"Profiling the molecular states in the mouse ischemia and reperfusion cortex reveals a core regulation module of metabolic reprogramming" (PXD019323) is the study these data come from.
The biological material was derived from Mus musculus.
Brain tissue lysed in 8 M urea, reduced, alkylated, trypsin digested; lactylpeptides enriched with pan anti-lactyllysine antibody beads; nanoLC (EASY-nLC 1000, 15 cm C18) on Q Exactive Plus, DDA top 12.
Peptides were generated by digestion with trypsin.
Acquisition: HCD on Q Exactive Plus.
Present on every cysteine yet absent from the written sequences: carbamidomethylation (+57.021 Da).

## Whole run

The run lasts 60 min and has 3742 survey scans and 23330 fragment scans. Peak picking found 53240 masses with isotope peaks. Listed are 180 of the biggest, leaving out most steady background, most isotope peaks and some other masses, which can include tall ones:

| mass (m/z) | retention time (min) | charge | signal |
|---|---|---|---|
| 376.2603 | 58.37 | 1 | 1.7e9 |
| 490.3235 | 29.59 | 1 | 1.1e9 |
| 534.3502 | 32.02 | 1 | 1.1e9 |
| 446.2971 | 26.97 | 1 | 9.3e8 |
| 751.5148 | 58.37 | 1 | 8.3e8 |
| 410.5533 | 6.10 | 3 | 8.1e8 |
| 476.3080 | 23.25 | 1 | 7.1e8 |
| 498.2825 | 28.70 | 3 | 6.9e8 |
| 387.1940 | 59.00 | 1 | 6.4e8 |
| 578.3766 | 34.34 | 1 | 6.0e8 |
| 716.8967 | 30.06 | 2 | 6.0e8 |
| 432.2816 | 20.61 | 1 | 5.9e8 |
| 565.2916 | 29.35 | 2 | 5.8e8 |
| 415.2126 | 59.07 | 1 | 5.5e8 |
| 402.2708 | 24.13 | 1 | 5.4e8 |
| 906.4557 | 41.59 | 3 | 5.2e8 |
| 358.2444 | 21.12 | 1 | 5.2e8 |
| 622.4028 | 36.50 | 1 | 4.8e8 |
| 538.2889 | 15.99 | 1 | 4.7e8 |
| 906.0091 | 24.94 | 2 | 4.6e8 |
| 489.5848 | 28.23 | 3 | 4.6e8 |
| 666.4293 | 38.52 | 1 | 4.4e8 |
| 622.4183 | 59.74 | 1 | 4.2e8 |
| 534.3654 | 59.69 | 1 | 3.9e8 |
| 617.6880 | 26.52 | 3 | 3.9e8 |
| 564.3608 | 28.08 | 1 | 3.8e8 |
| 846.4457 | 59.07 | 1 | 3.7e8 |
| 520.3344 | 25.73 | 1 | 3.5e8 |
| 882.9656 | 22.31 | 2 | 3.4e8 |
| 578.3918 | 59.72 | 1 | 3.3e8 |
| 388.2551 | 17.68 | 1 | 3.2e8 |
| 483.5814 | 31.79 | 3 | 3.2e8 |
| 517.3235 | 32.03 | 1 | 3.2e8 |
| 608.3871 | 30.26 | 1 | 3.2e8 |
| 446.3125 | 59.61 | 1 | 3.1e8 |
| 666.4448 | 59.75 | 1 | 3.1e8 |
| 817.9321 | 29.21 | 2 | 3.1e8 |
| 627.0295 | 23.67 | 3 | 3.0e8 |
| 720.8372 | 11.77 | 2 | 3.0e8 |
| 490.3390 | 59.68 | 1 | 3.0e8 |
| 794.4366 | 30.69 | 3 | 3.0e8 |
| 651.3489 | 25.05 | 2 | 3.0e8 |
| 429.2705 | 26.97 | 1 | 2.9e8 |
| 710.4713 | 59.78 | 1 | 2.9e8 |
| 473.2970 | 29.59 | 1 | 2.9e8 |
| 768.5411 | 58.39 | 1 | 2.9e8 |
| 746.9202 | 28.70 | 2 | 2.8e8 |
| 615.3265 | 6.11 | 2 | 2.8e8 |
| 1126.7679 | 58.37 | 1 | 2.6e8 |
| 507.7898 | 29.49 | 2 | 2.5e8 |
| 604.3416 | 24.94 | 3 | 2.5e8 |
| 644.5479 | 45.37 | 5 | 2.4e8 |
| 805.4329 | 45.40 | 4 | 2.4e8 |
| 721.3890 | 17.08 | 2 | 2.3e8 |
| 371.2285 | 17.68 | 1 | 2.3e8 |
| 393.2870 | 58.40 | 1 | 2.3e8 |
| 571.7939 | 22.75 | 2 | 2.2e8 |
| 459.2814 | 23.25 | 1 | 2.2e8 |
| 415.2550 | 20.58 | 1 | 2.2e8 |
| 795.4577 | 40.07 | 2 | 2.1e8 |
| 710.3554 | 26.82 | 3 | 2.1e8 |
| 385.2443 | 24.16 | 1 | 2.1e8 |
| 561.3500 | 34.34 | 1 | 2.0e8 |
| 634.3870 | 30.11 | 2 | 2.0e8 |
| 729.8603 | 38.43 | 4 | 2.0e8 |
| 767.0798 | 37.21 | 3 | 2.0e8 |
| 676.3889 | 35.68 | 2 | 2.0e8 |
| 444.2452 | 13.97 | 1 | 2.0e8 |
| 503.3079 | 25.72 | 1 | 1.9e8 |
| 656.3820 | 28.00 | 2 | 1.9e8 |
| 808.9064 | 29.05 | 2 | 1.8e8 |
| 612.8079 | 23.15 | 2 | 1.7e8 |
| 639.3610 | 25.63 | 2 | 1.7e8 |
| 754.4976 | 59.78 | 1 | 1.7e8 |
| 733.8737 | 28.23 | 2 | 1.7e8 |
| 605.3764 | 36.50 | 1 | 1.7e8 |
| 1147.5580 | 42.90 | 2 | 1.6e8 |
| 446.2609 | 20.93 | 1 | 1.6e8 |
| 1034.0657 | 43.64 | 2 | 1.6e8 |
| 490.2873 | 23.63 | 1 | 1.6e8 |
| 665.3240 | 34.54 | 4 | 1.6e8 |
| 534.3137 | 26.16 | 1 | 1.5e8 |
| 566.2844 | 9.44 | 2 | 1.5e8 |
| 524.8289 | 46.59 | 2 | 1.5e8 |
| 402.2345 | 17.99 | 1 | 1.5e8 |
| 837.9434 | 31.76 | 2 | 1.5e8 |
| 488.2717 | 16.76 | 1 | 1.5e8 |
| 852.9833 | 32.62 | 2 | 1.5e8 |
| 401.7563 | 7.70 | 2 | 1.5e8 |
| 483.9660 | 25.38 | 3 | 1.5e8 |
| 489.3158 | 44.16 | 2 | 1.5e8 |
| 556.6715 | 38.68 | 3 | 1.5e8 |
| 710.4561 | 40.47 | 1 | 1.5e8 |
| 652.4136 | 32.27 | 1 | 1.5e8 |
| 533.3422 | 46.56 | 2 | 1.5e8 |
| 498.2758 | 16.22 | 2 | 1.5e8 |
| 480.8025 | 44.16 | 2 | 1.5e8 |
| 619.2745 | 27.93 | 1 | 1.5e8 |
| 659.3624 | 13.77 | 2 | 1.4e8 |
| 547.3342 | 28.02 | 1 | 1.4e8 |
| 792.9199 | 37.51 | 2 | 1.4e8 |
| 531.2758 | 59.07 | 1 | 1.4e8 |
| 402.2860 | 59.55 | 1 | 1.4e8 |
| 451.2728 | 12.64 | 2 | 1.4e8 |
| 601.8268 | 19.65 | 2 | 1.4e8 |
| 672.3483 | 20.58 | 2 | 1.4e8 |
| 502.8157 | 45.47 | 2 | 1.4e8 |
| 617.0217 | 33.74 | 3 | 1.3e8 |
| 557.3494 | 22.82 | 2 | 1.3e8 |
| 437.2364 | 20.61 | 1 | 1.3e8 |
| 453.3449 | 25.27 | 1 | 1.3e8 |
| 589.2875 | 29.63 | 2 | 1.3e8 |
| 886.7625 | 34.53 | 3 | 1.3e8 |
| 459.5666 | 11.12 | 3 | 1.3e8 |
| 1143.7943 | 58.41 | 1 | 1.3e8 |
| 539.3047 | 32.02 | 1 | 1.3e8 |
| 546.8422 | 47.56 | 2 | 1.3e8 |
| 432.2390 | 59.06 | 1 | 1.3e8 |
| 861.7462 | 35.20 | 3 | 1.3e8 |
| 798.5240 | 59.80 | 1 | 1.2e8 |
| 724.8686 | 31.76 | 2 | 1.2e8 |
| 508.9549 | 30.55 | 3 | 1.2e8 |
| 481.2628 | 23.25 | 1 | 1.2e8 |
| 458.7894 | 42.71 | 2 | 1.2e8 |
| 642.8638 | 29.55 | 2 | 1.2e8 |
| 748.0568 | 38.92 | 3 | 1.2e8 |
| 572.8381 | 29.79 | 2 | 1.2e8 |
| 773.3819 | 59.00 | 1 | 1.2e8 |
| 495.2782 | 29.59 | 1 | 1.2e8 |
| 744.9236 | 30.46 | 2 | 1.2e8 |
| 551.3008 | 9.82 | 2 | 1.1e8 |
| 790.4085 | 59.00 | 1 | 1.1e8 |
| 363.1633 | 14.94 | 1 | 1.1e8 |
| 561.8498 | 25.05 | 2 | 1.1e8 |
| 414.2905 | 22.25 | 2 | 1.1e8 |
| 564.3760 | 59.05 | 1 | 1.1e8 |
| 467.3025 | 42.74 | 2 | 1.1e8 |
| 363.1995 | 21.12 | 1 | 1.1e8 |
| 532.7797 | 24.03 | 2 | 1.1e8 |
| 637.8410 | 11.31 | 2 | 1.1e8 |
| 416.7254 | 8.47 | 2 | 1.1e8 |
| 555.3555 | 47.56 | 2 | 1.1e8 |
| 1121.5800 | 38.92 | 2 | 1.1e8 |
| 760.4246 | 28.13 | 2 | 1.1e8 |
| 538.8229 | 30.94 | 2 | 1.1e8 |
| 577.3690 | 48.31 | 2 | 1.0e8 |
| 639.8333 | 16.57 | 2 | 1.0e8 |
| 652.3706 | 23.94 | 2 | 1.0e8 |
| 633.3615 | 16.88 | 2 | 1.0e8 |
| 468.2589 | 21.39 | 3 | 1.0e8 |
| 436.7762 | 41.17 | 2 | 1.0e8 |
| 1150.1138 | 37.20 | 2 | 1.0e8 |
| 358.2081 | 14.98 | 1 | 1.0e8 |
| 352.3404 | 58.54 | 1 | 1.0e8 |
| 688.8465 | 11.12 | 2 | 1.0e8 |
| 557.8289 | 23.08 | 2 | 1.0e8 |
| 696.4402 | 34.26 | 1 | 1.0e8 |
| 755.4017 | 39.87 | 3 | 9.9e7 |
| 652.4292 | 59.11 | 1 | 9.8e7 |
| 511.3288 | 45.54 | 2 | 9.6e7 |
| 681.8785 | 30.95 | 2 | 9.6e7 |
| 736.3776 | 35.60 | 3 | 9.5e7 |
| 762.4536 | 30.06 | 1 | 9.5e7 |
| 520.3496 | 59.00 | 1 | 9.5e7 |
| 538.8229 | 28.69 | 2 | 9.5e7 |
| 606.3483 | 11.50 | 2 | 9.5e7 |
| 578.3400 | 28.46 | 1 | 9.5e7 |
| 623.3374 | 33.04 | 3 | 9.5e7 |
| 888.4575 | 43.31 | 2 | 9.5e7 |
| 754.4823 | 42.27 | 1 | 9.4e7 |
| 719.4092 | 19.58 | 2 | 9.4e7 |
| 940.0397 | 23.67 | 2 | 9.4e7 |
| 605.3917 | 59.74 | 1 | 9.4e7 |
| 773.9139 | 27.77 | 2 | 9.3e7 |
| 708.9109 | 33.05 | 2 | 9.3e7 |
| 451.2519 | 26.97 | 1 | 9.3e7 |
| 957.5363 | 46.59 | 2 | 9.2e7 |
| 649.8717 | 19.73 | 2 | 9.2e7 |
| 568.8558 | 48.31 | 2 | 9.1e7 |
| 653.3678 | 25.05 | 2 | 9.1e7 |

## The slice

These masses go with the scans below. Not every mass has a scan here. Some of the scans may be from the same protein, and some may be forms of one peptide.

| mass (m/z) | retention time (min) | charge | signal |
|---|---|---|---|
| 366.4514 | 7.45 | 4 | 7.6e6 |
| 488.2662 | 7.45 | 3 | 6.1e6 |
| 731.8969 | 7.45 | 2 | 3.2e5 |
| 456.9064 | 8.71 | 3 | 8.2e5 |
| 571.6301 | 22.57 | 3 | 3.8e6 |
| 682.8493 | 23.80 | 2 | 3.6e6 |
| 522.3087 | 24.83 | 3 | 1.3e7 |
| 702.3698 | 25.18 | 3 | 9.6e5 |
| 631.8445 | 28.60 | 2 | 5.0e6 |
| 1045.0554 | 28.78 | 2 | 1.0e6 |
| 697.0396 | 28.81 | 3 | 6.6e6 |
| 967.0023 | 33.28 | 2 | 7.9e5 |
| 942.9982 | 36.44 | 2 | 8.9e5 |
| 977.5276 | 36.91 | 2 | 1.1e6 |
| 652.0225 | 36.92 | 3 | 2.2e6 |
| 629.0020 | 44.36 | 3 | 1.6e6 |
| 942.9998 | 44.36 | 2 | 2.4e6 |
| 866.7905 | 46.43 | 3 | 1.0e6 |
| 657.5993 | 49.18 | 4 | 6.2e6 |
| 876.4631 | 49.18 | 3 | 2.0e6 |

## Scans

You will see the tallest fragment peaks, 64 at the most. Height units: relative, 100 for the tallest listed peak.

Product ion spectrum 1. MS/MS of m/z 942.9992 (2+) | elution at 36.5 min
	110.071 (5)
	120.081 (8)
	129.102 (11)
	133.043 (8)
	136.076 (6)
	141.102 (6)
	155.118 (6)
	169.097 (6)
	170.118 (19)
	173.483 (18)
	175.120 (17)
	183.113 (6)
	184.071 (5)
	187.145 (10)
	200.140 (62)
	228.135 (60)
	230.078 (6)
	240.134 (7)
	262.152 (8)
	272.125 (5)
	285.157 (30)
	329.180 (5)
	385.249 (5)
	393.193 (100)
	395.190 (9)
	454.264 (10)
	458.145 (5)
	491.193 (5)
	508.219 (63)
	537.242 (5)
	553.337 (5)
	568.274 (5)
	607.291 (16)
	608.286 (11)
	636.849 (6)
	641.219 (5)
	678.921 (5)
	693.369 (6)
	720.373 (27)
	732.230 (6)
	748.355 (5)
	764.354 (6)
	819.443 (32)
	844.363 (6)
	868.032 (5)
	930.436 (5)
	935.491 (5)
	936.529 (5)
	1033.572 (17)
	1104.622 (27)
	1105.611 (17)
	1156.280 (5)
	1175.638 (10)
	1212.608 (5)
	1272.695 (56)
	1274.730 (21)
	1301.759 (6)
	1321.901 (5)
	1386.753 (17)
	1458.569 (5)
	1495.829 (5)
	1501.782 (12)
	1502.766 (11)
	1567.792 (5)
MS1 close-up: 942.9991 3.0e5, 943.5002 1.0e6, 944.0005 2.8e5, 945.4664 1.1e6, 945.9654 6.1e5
Putative IDs:
1) NIGVDNPAAK[+86.0368]VLVDMSR	good
Labelled peaks: 175.120 [y1 +R], 262.152 [y2 +S], 393.193 [y3 +M], 508.219 [y4 +D], 607.291 [y5 +V], 720.373 [y6 +L], 819.443 [y7 +V], 1033.572 [y8 +K[+86.0368]], 1104.622 [y9 +A], 1175.638 [y10 +A], 1272.695 [y11 +P], 636.849 [y11++], 1386.753 [y12 +N], 1501.782 [y13 +D], 228.135 [b2 +NI], 285.157 [b3 +G], 491.193 [y4-NH3], 764.354 [b8-NH3], 200.140 [a2], 141.102 [PA-CO internal], 169.097 [PA internal], 230.078 [DN internal], 240.134 [PAA internal], 272.125 [GVD internal], 454.264 [PAAK[+86.0368] internal], 553.337 [PAAK[+86.0368]V internal]

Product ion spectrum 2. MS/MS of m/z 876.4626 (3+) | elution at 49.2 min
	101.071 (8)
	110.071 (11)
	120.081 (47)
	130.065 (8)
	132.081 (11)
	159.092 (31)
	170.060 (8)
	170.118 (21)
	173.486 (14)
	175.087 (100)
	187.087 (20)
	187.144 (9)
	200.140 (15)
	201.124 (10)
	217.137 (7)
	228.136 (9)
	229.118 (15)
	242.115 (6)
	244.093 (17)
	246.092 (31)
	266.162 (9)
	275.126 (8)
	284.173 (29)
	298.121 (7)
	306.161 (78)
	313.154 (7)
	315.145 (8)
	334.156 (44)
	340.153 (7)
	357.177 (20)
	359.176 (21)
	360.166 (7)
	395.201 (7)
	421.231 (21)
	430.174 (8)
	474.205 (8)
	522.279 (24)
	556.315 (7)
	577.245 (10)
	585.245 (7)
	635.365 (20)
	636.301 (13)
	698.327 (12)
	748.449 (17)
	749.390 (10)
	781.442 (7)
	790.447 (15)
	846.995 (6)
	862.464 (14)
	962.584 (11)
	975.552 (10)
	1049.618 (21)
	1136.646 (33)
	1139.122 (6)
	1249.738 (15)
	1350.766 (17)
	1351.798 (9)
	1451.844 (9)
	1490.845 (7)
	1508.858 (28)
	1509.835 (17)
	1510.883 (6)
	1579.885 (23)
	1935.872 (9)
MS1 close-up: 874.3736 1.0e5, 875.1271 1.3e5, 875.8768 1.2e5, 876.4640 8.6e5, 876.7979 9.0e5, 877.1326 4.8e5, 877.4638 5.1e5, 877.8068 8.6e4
Putative IDs:
1) FWQDLMNIAGTTLSSK[+86.0368]LLTHHK	good
Labelled peaks: 284.173 [y2 +HK], 421.231 [y3 +H], 522.279 [y4 +T], 635.365 [y5 +L], 748.449 [y6 +L], 962.584 [y7 +K[+86.0368]], 1049.618 [y8 +S], 1136.646 [y9 +S], 1249.738 [y10 +L], 1350.766 [y11 +T], 1451.844 [y12 +T], 1508.858 [y13 +G], 1579.885 [y14 +A], 790.447 [y14++], 846.995 [y15++ +I], 334.156 [b2 +FW], 577.245 [b4 +QD], 266.162 [y2-H2O], 1490.845 [y13-H2O], 781.442 [y14-H2O++], 306.161 [a2], 200.140 [NI-CO internal], 201.124 [LS internal], 228.136 [NI internal], 229.118 [DL internal], 244.093 [QD internal], 246.092 [MN internal], 275.126 [HH internal], 315.145 [WQ internal], 357.177 [QDL internal], 359.176 [LMN internal], 430.174 [WQD internal], 474.205 [DLMN internal], 101.071 [immonium Q], 110.071 [immonium H], 120.081 [immonium F], 159.092 [immonium W]

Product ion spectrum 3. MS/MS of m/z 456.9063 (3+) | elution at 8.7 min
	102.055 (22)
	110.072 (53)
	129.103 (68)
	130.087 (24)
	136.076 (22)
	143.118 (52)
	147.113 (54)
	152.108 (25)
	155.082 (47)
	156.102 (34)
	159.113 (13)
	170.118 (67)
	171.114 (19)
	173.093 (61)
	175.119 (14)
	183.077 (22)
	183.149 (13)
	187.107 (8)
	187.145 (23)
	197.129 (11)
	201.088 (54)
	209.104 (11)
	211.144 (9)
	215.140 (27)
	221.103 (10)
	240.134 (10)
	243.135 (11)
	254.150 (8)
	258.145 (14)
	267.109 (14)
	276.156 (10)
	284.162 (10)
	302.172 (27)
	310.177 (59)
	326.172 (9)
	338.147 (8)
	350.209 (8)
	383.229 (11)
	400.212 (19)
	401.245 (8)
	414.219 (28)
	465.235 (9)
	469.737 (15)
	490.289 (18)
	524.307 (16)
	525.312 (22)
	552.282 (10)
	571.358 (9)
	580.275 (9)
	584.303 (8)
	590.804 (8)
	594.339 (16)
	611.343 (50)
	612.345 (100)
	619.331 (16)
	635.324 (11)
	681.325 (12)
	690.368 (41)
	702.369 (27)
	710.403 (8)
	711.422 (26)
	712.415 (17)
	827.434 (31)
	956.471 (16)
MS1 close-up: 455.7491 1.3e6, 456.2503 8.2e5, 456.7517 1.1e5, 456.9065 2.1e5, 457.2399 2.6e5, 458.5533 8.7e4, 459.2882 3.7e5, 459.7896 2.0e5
Putative IDs:
1) VAEIEHAEK[+86.0368]EK	good
Labelled peaks: 147.113 [y1 +K], 276.156 [y2 +E], 490.289 [y3 +K[+86.0368]], 619.331 [y4 +E], 690.368 [y5 +A], 827.434 [y6 +H], 414.219 [y6++], 956.471 [y7 +E], 635.324 [y10++ +AEI], 171.114 [b2 +VA], 129.103 [y1-H2O], 130.087 [y1-NH3], 258.145 [y2-H2O], 469.737 [y7-H2O++], 590.804 [y9-H2O++], 143.118 [a2], 338.147 [EHA internal], 552.282 [HAEK[+86.0368] internal], 102.055 [immonium E], 110.072 [immonium H]

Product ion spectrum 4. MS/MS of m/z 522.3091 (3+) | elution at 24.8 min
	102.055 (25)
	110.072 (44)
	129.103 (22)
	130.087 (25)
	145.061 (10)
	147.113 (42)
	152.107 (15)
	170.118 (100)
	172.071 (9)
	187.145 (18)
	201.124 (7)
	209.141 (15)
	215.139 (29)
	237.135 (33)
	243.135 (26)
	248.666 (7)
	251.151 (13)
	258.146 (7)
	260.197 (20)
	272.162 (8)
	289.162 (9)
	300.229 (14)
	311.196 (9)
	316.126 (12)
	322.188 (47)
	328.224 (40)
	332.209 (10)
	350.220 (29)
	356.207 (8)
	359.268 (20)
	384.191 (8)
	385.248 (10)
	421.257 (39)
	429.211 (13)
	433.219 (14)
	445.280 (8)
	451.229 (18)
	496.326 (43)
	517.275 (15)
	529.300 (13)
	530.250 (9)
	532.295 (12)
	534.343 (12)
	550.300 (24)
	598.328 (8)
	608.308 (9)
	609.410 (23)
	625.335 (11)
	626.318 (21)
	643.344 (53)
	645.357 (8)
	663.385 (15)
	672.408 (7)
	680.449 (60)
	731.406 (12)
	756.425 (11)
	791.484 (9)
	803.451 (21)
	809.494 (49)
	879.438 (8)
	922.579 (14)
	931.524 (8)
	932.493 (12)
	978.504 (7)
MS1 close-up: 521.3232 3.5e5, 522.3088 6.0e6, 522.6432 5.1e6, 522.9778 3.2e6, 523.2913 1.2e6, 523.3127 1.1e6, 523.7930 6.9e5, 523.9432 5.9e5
Putative IDs:
1) LK[+86.0368]GSGNLEAIHVIK	tentative
Labelled peaks: 147.113 [y1 +K], 260.197 [y2 +I], 359.268 [y3 +V], 496.326 [y4 +H], 248.666 [y4++], 609.410 [y5 +I], 680.449 [y6 +A], 809.494 [y7 +E], 922.579 [y8 +L], 328.224 [b2 +LK[+86.0368]], 385.248 [b3 +G], 529.300 [b5 +SG], 643.344 [b6 +N], 756.425 [b7 +L], 129.103 [y1-H2O], 130.087 [y1-NH3], 332.209 [y6-NH3++], 791.484 [y7-H2O], 311.196 [b2-NH3], 625.335 [b6-H2O], 626.318 [b6-NH3], 300.229 [a2], 145.061 [GS internal], 172.071 [GN internal], 209.141 [HV-CO internal], 215.139 [LE-CO internal], 237.135 [HV internal], 243.135 [LE internal], 251.151 [IH internal], 272.162 [K[+86.0368]G internal], 316.126 [GSGN internal], 322.188 [AIH internal], 350.220 [IHV internal], 421.257 [AIHV internal], 451.229 [EAIH internal], 102.055 [immonium E], 110.072 [immonium H]

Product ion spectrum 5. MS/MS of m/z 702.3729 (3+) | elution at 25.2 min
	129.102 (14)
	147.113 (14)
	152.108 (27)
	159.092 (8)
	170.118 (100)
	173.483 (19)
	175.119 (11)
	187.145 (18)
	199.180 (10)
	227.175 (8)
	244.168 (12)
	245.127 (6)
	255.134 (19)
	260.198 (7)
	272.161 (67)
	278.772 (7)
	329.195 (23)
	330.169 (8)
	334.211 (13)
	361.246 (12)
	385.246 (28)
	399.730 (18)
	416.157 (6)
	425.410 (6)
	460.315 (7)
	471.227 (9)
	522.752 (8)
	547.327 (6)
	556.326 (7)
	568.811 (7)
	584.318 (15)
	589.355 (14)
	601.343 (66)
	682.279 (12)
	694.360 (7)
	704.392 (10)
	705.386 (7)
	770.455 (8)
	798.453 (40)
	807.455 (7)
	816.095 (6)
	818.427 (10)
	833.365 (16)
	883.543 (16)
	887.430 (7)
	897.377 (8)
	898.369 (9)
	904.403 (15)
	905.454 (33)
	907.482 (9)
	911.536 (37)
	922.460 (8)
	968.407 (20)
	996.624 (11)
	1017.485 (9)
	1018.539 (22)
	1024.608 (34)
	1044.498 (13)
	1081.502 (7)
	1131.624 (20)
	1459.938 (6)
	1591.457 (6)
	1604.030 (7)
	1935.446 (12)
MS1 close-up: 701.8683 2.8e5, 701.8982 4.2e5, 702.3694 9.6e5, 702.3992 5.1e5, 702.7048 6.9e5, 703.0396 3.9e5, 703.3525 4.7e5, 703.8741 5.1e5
Putative IDs:
1) RIENAK[+86.0368]ILIANTGM[+15.9949]DTDK	tentative
Labelled peaks: 147.113 [y1 +K], 682.279 [y6], 897.377 [y8 +NT], 968.407 [y9 +A], 1081.502 [y10 +I], 584.318 [b5], 798.453 [b6 +K[+86.0368]], 399.730 [b6++], 911.536 [b7 +I], 1024.608 [b8 +L], 129.102 [y1-H2O], 833.365 [y8-CH4SO], 904.403 [y9-CH4SO], 556.326 [a5], 770.455 [a6], 883.543 [a7], 996.624 [a8]

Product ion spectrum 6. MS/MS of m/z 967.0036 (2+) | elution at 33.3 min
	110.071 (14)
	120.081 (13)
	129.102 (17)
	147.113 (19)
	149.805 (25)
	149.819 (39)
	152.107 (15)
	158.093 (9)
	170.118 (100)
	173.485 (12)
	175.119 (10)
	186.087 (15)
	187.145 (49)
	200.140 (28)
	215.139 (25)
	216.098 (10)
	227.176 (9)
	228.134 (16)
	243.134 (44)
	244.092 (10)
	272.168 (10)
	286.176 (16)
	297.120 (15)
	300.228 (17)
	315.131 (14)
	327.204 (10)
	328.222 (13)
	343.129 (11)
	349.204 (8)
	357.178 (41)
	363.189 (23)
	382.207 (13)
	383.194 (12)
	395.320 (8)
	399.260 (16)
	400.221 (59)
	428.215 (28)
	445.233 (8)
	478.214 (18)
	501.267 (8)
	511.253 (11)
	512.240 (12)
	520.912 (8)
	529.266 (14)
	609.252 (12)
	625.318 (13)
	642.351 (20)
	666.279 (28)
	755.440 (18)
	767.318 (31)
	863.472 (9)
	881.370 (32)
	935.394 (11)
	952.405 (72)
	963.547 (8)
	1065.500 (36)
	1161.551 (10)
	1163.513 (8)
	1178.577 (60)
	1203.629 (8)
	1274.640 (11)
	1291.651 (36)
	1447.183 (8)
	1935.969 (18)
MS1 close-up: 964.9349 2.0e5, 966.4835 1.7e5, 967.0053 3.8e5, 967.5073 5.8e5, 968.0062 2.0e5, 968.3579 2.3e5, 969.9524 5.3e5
Putative IDs:
1) IENAK[+86.0368]ILIANTGMDTDK	good
Labelled peaks: 147.113 [y1 +K], 363.189 [y3 +TD], 478.214 [y4 +D], 609.252 [y5 +M], 666.279 [y6 +G], 767.318 [y7 +T], 881.370 [y8 +N], 952.405 [y9 +A], 1065.500 [y10 +I], 1178.577 [y11 +L], 1291.651 [y12 +I], 243.134 [b2 +IE], 357.178 [b3 +N], 428.215 [b4 +A], 642.351 [b5 +K[+86.0368]], 755.440 [b6 +I], 129.102 [y1-H2O], 935.394 [y9-NH3], 1161.551 [y11-NH3], 1274.640 [y12-NH3], 625.318 [b5-NH3], 215.139 [a2], 400.221 [a4], 158.093 [NA-CO internal], 186.087 [NA internal], 216.098 [NT internal], 227.176 [IL internal], 244.092 [EN internal], 286.176 [AK[+86.0368] internal], 297.120 [ENA-H2O internal], 300.228 [K[+86.0368]I-CO internal], 315.131 [ENA internal], 328.222 [K[+86.0368]I internal], 399.260 [AK[+86.0368]I internal], 529.266 [ENAK[+86.0368] internal]

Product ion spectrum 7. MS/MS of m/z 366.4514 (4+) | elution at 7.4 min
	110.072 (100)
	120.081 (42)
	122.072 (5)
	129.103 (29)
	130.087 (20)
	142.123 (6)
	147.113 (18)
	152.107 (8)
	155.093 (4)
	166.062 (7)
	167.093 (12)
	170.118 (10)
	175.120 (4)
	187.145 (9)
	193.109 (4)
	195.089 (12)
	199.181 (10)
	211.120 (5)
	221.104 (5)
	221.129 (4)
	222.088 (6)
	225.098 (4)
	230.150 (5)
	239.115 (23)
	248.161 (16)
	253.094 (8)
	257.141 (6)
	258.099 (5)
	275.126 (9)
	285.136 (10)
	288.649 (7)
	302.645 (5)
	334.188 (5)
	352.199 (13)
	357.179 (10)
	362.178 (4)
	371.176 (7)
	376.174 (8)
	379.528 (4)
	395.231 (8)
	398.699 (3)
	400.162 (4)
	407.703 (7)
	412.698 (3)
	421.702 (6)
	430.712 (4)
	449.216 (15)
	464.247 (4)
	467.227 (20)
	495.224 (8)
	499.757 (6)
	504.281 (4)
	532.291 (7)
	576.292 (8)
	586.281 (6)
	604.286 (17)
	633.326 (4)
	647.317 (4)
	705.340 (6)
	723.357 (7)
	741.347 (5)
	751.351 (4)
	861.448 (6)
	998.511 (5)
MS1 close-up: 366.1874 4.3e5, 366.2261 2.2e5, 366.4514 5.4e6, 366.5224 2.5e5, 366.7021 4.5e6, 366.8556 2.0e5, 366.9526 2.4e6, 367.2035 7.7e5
Putative IDs:
1) LLTHHK[+86.0368]DHFTK	good
Labelled peaks: 147.113 [y1 +K], 248.161 [y2 +T], 395.231 [y3 +F], 532.291 [y4 +H], 647.317 [y5 +D], 861.448 [y6 +K[+86.0368]], 998.511 [y7 +H], 499.757 [y7++], 129.103 [y1-H2O], 130.087 [y1-NH3], 230.150 [y2-H2O], 199.181 [a2], 334.188 [LTH-H2O internal], 352.199 [LTH internal], 376.174 [THH internal], 400.162 [DHF internal], 467.227 [HK[+86.0368]D internal], 604.286 [HHK[+86.0368]D internal], 110.072 [immonium H], 120.081 [immonium F]

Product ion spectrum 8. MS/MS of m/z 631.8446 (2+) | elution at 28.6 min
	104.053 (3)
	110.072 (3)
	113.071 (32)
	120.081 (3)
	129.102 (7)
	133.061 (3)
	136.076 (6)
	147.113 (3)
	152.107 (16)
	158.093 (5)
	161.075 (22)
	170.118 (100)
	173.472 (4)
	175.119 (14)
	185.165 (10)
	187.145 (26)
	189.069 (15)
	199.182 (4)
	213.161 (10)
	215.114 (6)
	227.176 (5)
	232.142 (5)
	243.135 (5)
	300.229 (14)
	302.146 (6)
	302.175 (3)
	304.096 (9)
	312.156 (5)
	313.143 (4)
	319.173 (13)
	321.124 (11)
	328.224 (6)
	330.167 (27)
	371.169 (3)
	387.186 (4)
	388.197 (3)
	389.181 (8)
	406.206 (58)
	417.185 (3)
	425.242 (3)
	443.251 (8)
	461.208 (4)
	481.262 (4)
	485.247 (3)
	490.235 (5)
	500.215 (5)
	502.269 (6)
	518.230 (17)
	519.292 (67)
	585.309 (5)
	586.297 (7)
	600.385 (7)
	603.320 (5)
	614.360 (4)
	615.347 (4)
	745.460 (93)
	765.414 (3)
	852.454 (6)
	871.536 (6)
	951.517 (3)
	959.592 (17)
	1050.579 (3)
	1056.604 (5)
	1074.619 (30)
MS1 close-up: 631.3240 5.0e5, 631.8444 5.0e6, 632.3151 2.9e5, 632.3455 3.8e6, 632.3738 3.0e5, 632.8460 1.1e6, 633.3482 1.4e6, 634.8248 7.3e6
Putative IDs:
1) GMDK[+86.0368]ILLSSGR	good
Labelled peaks: 175.119 [y1 +R], 232.142 [y2 +G], 319.173 [y3 +S], 406.206 [y4 +S], 519.292 [y5 +L], 745.460 [y7 +IL], 959.592 [y8 +K[+86.0368]], 1074.619 [y9 +D], 189.069 [b2 +GM], 304.096 [b3 +D], 518.230 [b4 +K[+86.0368]], 158.093 [y1-NH3], 215.114 [y2-NH3], 302.146 [y3-NH3], 388.197 [y4-H2O], 389.181 [y4-NH3], 502.269 [y5-NH3], 614.360 [y6-H2O], 615.347 [y6-NH3], 1056.604 [y9-H2O], 500.215 [b4-H2O], 161.075 [a2], 490.235 [a4], 199.182 [IL-CO internal], 227.176 [IL internal], 300.229 [K[+86.0368]I-CO internal], 328.224 [K[+86.0368]I internal], 330.167 [DK[+86.0368] internal], 443.251 [DK[+86.0368]I internal], 461.208 [MDK[+86.0368] internal], 104.053 [immonium M]

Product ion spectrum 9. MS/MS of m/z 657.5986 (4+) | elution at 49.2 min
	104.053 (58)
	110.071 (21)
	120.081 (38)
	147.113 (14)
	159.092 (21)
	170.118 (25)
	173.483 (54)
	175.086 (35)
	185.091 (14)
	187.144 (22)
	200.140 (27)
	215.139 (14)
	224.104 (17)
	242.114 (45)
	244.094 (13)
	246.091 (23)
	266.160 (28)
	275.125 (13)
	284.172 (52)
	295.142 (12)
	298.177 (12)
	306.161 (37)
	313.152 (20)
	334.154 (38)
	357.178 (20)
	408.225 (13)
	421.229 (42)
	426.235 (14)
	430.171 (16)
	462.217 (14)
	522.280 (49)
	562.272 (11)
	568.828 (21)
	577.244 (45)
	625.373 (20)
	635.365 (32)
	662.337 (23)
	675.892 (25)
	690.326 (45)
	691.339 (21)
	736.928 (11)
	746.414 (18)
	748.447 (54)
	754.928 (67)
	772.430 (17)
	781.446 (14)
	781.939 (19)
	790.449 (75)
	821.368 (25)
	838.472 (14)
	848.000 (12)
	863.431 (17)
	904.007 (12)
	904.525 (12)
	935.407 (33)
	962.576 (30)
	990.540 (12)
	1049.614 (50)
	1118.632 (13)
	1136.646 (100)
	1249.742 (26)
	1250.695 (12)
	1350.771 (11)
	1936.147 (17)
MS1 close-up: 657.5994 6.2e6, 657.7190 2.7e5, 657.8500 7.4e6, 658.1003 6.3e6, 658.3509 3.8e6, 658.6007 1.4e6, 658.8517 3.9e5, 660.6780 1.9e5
The same neutral mass as scan 2, at another charge and at about the same time. The peaks in common include that scan's y5, y6, y7, y8, y9, y10, y11 and y14++.
Putative IDs:
1) FWQDLMNIAGTTLSSK[+86.0368]LLTHHK	good
Labelled peaks: 147.113 [y1 +K], 284.172 [y2 +H], 421.229 [y3 +H], 522.280 [y4 +T], 635.365 [y5 +L], 748.447 [y6 +L], 962.576 [y7 +K[+86.0368]], 1049.614 [y8 +S], 1136.646 [y9 +S], 568.828 [y9++], 1249.742 [y10 +L], 625.373 [y10++], 1350.771 [y11 +T], 675.892 [y11++], 754.928 [y13++ +GT], 790.449 [y14++ +A], 904.007 [y16++ +NI], 334.154 [b2 +FW], 462.217 [b3 +Q], 577.244 [b4 +D], 690.326 [b5 +L], 821.368 [b6 +M], 935.407 [b7 +N], 266.160 [y2-H2O], 1118.632 [y9-H2O], 746.414 [y13-NH3++], 781.446 [y14-H2O++], 781.939 [y14-NH3++], 838.472 [y15-NH3++], 306.161 [a2], 187.144 [TL-CO internal], 215.139 [TL internal], 244.094 [QD internal], 246.091 [MN internal], 275.125 [HH internal], 357.178 [QDL internal], 430.171 [WQD internal], 104.053 [immonium M], 110.071 [immonium H], 120.081 [immonium F], 159.092 [immonium W]

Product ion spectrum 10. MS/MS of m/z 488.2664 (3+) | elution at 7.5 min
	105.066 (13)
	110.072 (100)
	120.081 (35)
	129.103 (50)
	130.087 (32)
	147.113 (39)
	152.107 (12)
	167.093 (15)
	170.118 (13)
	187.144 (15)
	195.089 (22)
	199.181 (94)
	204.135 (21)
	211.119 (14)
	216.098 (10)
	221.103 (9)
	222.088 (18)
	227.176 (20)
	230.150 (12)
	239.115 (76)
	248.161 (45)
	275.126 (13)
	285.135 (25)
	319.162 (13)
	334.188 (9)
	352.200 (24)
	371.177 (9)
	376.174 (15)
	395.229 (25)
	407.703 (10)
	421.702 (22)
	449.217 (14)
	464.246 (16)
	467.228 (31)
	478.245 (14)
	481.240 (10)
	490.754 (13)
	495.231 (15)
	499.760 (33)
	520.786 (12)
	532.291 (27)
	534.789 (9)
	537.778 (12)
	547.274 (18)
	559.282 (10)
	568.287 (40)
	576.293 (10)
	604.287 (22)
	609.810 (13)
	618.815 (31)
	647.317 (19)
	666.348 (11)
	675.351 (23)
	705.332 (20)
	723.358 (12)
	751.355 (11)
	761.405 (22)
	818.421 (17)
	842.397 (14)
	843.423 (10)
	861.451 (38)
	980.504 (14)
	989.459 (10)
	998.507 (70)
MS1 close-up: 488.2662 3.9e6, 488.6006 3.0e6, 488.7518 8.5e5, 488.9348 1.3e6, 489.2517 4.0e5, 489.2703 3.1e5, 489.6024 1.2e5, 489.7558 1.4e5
The same neutral mass as scan 7, in a different charge state and at about the same time. Recurring here: that scan's y1, y2, y3, y4, y5, y6, y7 and y7++.
Putative IDs:
1) LLTHHK[+86.0368]DHFTK	good
Labelled peaks: 147.113 [y1 +K], 248.161 [y2 +T], 395.229 [y3 +F], 532.291 [y4 +H], 647.317 [y5 +D], 861.451 [y6 +K[+86.0368]], 998.507 [y7 +H], 499.760 [y7++], 568.287 [y8++ +H], 618.815 [y9++ +T], 675.351 [y10++ +L], 227.176 [b2 +LL], 534.789 [b8++], 129.103 [y1-H2O], 130.087 [y1-NH3], 230.150 [y2-H2O], 980.504 [y7-H2O], 490.754 [y7-H2O++], 559.282 [y8-H2O++], 609.810 [y9-H2O++], 666.348 [y10-H2O++], 199.181 [a2], 211.119 [TH-CO internal], 221.103 [TH-H2O internal], 239.115 [TH internal], 275.126 [HH internal], 285.135 [HF internal], 352.200 [HK[+86.0368] internal], 376.174 [THH internal], 467.228 [HK[+86.0368]D internal], 604.287 [HHK[+86.0368]D internal], 110.072 [immonium H], 120.081 [immonium F]

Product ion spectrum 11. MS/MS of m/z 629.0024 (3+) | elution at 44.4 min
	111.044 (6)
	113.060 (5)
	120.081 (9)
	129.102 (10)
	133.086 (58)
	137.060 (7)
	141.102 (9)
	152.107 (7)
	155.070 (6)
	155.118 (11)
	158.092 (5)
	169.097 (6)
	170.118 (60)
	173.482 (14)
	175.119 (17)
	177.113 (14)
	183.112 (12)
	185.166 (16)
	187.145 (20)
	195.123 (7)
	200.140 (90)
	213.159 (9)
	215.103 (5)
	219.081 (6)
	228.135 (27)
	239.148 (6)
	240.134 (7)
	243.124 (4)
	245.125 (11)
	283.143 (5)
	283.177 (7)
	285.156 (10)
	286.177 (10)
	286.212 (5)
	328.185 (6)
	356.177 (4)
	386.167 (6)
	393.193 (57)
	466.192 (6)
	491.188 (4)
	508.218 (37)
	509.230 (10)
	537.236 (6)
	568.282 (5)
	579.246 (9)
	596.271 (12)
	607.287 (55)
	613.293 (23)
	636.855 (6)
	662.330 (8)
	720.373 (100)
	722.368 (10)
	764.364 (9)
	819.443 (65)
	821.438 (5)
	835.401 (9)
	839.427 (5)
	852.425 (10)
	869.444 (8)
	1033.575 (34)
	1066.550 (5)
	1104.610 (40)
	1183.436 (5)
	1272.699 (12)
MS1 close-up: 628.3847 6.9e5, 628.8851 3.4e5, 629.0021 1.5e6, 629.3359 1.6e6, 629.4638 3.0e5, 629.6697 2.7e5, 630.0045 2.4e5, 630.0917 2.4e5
Same neutral mass as scan 1, in a different charge state, but 8 min later. Recurring here: that scan's y4, y5, y6, y7, y8, y9, y11 and y11++.
Putative IDs:
1) NIGVDNPAAK[+86.0368]VLVDMSR	good
Labelled peaks: 175.119 [y1 +R], 393.193 [y3 +MS], 508.218 [y4 +D], 607.287 [y5 +V], 720.373 [y6 +L], 819.443 [y7 +V], 1033.575 [y8 +K[+86.0368]], 1104.610 [y9 +A], 1272.699 [y11 +PA], 636.855 [y11++], 228.135 [b2 +NI], 285.156 [b3 +G], 613.293 [b6 +VDN], 852.425 [b9 +PAA], 1066.550 [b10 +K[+86.0368]], 158.092 [y1-NH3], 245.125 [y2-NH3], 491.188 [y4-NH3], 596.271 [b6-NH3], 764.364 [b8-NH3], 835.401 [b9-NH3], 200.140 [a2], 141.102 [PA-CO internal], 169.097 [PA internal], 185.166 [VL-CO internal], 213.159 [VL internal], 215.103 [VD internal], 219.081 [MS internal], 240.134 [PAA internal], 286.177 [AK[+86.0368] internal], 328.185 [LVD internal], 386.167 [GVDN internal]

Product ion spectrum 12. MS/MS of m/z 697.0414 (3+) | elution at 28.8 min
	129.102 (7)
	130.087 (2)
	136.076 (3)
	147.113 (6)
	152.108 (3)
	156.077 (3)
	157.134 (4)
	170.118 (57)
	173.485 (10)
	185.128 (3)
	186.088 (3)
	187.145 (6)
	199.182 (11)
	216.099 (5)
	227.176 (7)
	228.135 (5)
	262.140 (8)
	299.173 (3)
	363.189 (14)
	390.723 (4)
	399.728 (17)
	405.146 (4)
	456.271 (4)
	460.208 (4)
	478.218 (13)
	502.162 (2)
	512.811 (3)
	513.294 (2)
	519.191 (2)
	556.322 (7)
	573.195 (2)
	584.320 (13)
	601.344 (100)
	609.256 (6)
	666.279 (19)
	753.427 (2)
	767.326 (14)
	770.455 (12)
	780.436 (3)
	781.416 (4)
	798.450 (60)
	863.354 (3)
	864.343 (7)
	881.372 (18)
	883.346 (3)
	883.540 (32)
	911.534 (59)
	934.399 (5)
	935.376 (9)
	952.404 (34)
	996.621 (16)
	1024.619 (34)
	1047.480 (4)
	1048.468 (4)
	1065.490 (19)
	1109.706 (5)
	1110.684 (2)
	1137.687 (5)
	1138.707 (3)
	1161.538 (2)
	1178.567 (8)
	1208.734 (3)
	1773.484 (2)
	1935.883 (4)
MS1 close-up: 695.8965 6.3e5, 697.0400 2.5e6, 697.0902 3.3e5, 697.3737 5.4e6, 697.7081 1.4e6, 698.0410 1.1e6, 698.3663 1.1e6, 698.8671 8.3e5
Compared with scan 6, the neutral mass is about 156.11 Da heavier. The peaks in common include that scan's y4, y5, y6, y7, y8, y9, y10 and y11. Shifted by that mass: scan 6's b4 to 584.320 (b5 here), b5 to 798.450 (b6 here), b6 to 911.534 (b7 here).
Putative IDs:
1) RIENAK[+86.0368]ILIANTGMDTDK	good
Labelled peaks: 147.113 [y1 +K], 262.140 [y2 +D], 363.189 [y3 +T], 478.218 [y4 +D], 609.256 [y5 +M], 666.279 [y6 +G], 767.326 [y7 +T], 881.372 [y8 +N], 952.404 [y9 +A], 1065.490 [y10 +I], 1178.567 [y11 +L], 584.320 [b5], 798.450 [b6 +K[+86.0368]], 399.728 [b6++], 911.534 [b7 +I], 456.271 [b7++], 1024.619 [b8 +L], 512.811 [b8++], 1208.734 [b10 +IA], 129.102 [y1-H2O], 130.087 [y1-NH3], 460.208 [y4-H2O], 863.354 [y8-H2O], 864.343 [y8-NH3], 934.399 [y9-H2O], 935.376 [y9-NH3], 1047.480 [y10-H2O], 1048.468 [y10-NH3], 1161.538 [y11-NH3], 780.436 [b6-H2O], 781.416 [b6-NH3], 390.723 [b6-H2O++], 556.322 [a5], 770.455 [a6], 883.540 [a7], 996.621 [a8], 157.134 [IA-CO internal], 185.128 [IA internal], 186.088 [NA internal], 199.182 [IL-CO internal], 216.099 [NT internal], 227.176 [IL internal], 299.173 [IAN internal], 405.146 [TGMD internal]

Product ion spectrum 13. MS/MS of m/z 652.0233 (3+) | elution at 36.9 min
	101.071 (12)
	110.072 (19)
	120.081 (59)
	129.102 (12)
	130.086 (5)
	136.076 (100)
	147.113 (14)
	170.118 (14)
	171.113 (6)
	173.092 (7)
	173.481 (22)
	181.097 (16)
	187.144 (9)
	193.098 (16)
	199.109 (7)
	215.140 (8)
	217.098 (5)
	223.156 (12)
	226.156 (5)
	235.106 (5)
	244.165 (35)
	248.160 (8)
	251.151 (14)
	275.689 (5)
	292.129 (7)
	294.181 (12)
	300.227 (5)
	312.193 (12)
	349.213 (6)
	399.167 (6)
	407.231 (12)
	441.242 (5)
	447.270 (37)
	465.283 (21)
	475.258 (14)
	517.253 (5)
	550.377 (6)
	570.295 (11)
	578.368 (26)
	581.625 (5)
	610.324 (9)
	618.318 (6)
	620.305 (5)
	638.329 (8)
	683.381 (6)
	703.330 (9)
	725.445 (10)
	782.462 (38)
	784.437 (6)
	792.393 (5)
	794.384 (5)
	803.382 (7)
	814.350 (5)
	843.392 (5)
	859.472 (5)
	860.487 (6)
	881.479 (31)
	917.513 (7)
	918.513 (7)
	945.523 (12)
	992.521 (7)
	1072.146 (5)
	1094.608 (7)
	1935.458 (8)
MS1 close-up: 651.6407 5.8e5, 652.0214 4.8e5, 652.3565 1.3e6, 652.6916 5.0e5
Putative IDs:
1) HLK[+86.0368]LFGYQPTIYYPK	good
Labelled peaks: 147.113 [y1 +K], 244.165 [y2 +P], 407.231 [y3 +Y], 570.295 [y4 +Y], 683.381 [y5 +I], 784.437 [y6 +T], 881.479 [y7 +P], 441.242 [y7++], 251.151 [b2 +HL], 465.283 [b3 +K[+86.0368]], 578.368 [b4 +L], 725.445 [b5 +F], 782.462 [b6 +G], 945.523 [b7 +Y], 129.102 [y1-H2O], 130.086 [y1-NH3], 226.156 [y2-H2O], 992.521 [y8-NH3], 447.270 [b3-H2O], 223.156 [a2], 171.113 [PT-CO internal], 181.097 [PT-H2O internal], 187.144 [TI-CO internal], 199.109 [PT internal], 215.140 [TI internal], 292.129 [YQ internal], 294.181 [PTI-H2O internal], 312.193 [PTI internal], 475.258 [PTIY internal], 101.071 [immonium Q], 110.072 [immonium H], 120.081 [immonium F], 136.076 [immonium Y]

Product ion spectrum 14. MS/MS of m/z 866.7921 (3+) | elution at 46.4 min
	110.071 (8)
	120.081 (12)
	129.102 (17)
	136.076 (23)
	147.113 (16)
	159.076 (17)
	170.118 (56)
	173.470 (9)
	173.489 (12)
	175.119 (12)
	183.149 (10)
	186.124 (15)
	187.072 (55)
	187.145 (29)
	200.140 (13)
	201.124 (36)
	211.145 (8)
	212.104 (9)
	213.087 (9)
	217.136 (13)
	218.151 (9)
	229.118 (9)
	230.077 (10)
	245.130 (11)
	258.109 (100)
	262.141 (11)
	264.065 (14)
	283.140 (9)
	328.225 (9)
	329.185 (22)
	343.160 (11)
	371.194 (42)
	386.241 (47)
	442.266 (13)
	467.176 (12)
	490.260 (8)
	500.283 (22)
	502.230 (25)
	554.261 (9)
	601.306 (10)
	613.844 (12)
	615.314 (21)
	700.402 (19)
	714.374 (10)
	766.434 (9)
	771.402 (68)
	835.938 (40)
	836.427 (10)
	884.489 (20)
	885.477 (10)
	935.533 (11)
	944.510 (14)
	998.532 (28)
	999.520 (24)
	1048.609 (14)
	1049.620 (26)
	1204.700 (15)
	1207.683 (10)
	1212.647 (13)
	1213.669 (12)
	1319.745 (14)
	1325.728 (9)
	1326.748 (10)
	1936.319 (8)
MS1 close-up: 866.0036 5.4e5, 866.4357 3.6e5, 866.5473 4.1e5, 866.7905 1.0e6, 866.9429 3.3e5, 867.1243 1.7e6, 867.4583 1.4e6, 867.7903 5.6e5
Putative IDs:
1) DAALMVTNDGATILK[+86.0368]NIGVDNPAAK	good
Labelled peaks: 147.113 [y1 +K], 218.151 [y2 +A], 386.241 [y4 +PA], 500.283 [y5 +N], 615.314 [y6 +D], 714.374 [y7 +V], 771.402 [y8 +G], 884.489 [y9 +I], 998.532 [y10 +N], 1212.647 [y11 +K[+86.0368]], 1325.728 [y12 +L], 999.520 [y19++], 187.072 [b2 +DA], 258.109 [b3 +A], 371.194 [b4 +L], 502.230 [b5 +M], 601.306 [b6 +V], 129.102 [y1-H2O], 200.140 [y2-H2O], 201.124 [y2-NH3], 159.076 [a2], 212.104 [NP internal], 230.077 [ND internal], 283.140 [NPA internal], 328.225 [LK[+86.0368] internal], 329.185 [K[+86.0368]N internal], 442.266 [LK[+86.0368]N internal]

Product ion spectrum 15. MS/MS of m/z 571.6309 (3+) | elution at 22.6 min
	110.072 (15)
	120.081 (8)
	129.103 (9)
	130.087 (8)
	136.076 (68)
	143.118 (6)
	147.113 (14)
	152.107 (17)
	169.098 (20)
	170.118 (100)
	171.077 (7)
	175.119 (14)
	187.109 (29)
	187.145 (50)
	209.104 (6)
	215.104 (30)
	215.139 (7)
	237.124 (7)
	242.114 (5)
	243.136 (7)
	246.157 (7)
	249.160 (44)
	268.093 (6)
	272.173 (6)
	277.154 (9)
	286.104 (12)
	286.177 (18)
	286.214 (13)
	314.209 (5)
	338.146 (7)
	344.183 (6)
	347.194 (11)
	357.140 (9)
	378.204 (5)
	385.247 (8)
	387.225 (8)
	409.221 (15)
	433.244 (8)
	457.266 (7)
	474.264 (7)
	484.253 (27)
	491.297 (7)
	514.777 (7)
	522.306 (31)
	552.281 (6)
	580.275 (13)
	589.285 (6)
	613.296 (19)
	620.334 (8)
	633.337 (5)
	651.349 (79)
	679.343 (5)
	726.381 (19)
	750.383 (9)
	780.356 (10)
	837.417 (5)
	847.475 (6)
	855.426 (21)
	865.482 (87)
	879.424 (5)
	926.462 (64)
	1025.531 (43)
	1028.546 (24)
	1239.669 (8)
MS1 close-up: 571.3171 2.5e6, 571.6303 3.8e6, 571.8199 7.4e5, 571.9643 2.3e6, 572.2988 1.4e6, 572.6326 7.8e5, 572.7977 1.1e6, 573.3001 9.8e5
Putative IDs:
1) VDSTAK[+86.0368]VAEIEHAEK	good
Labelled peaks: 147.113 [y1 +K], 347.194 [y3 +AE], 484.253 [y4 +H], 613.296 [y5 +E], 726.381 [y6 +I], 855.426 [y7 +E], 926.462 [y8 +A], 1025.531 [y9 +V], 1239.669 [y10 +K[+86.0368]], 620.334 [y10++], 215.104 [b2 +VD], 129.103 [y1-H2O], 130.087 [y1-NH3], 837.417 [y7-H2O], 187.109 [a2], 338.146 [EHA internal], 385.247 [AK[+86.0368]V internal], 387.225 [TAK[+86.0368] internal], 110.072 [immonium H]

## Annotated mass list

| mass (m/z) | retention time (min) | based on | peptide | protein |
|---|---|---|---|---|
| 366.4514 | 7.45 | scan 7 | LLTHHK[+86.0368]DHFTK | Cct2 |
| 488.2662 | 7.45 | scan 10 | LLTHHK[+86.0368]DHFTK | Cct2 |
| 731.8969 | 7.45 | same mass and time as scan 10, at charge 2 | LLTHHK[+86.0368]DHFTK | Cct2 |
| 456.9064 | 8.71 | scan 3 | VAEIEHAEK[+86.0368]EK | Cct2 |
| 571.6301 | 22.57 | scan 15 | VDSTAK[+86.0368]VAEIEHAEK | Cct2 |
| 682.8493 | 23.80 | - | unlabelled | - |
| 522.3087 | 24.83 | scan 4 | LK[+86.0368]GSGNLEAIHVIK (only a guess) | Cct2, if the peptide is right |
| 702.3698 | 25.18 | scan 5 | RIENAK[+86.0368]ILIANTGM[+15.9949]DTDK (only a guess) | Cct2, if the peptide is right |
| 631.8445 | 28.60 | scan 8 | GMDK[+86.0368]ILLSSGR | Cct2 |
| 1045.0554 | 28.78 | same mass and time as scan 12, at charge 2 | RIENAK[+86.0368]ILIANTGMDTDK | Cct2 |
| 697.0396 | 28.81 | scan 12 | RIENAK[+86.0368]ILIANTGMDTDK | Cct2 |
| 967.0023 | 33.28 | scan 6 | IENAK[+86.0368]ILIANTGMDTDK | Cct2 |
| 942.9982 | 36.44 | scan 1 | NIGVDNPAAK[+86.0368]VLVDMSR | Cct2 |
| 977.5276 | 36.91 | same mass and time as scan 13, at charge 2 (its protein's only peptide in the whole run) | HLK[+86.0368]LFGYQPTIYYPK | Naxe (rests on one peptide) |
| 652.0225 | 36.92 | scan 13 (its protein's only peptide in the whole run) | HLK[+86.0368]LFGYQPTIYYPK | Naxe (rests on one peptide) |
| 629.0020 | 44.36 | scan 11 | NIGVDNPAAK[+86.0368]VLVDMSR | Cct2 |
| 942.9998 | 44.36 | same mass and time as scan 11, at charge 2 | NIGVDNPAAK[+86.0368]VLVDMSR | Cct2 |
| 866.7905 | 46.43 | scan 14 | DAALMVTNDGATILK[+86.0368]NIGVDNPAAK | Cct2 |
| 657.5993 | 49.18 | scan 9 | FWQDLMNIAGTTLSSK[+86.0368]LLTHHK | Cct2 |
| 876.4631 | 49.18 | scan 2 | FWQDLMNIAGTTLSSK[+86.0368]LLTHHK | Cct2 |

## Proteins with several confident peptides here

- Scans 1, 2, 3, 6, 7, 8, 9, 10, 11, 12, 14 and 15: 9 peptides of T-complex protein 1 subunit beta (Cct2, P80314). These scans cover residues 47-89, 155-181, 231-248 and 258-274 of its 535 residues. Scans 4 and 5 may belong here too.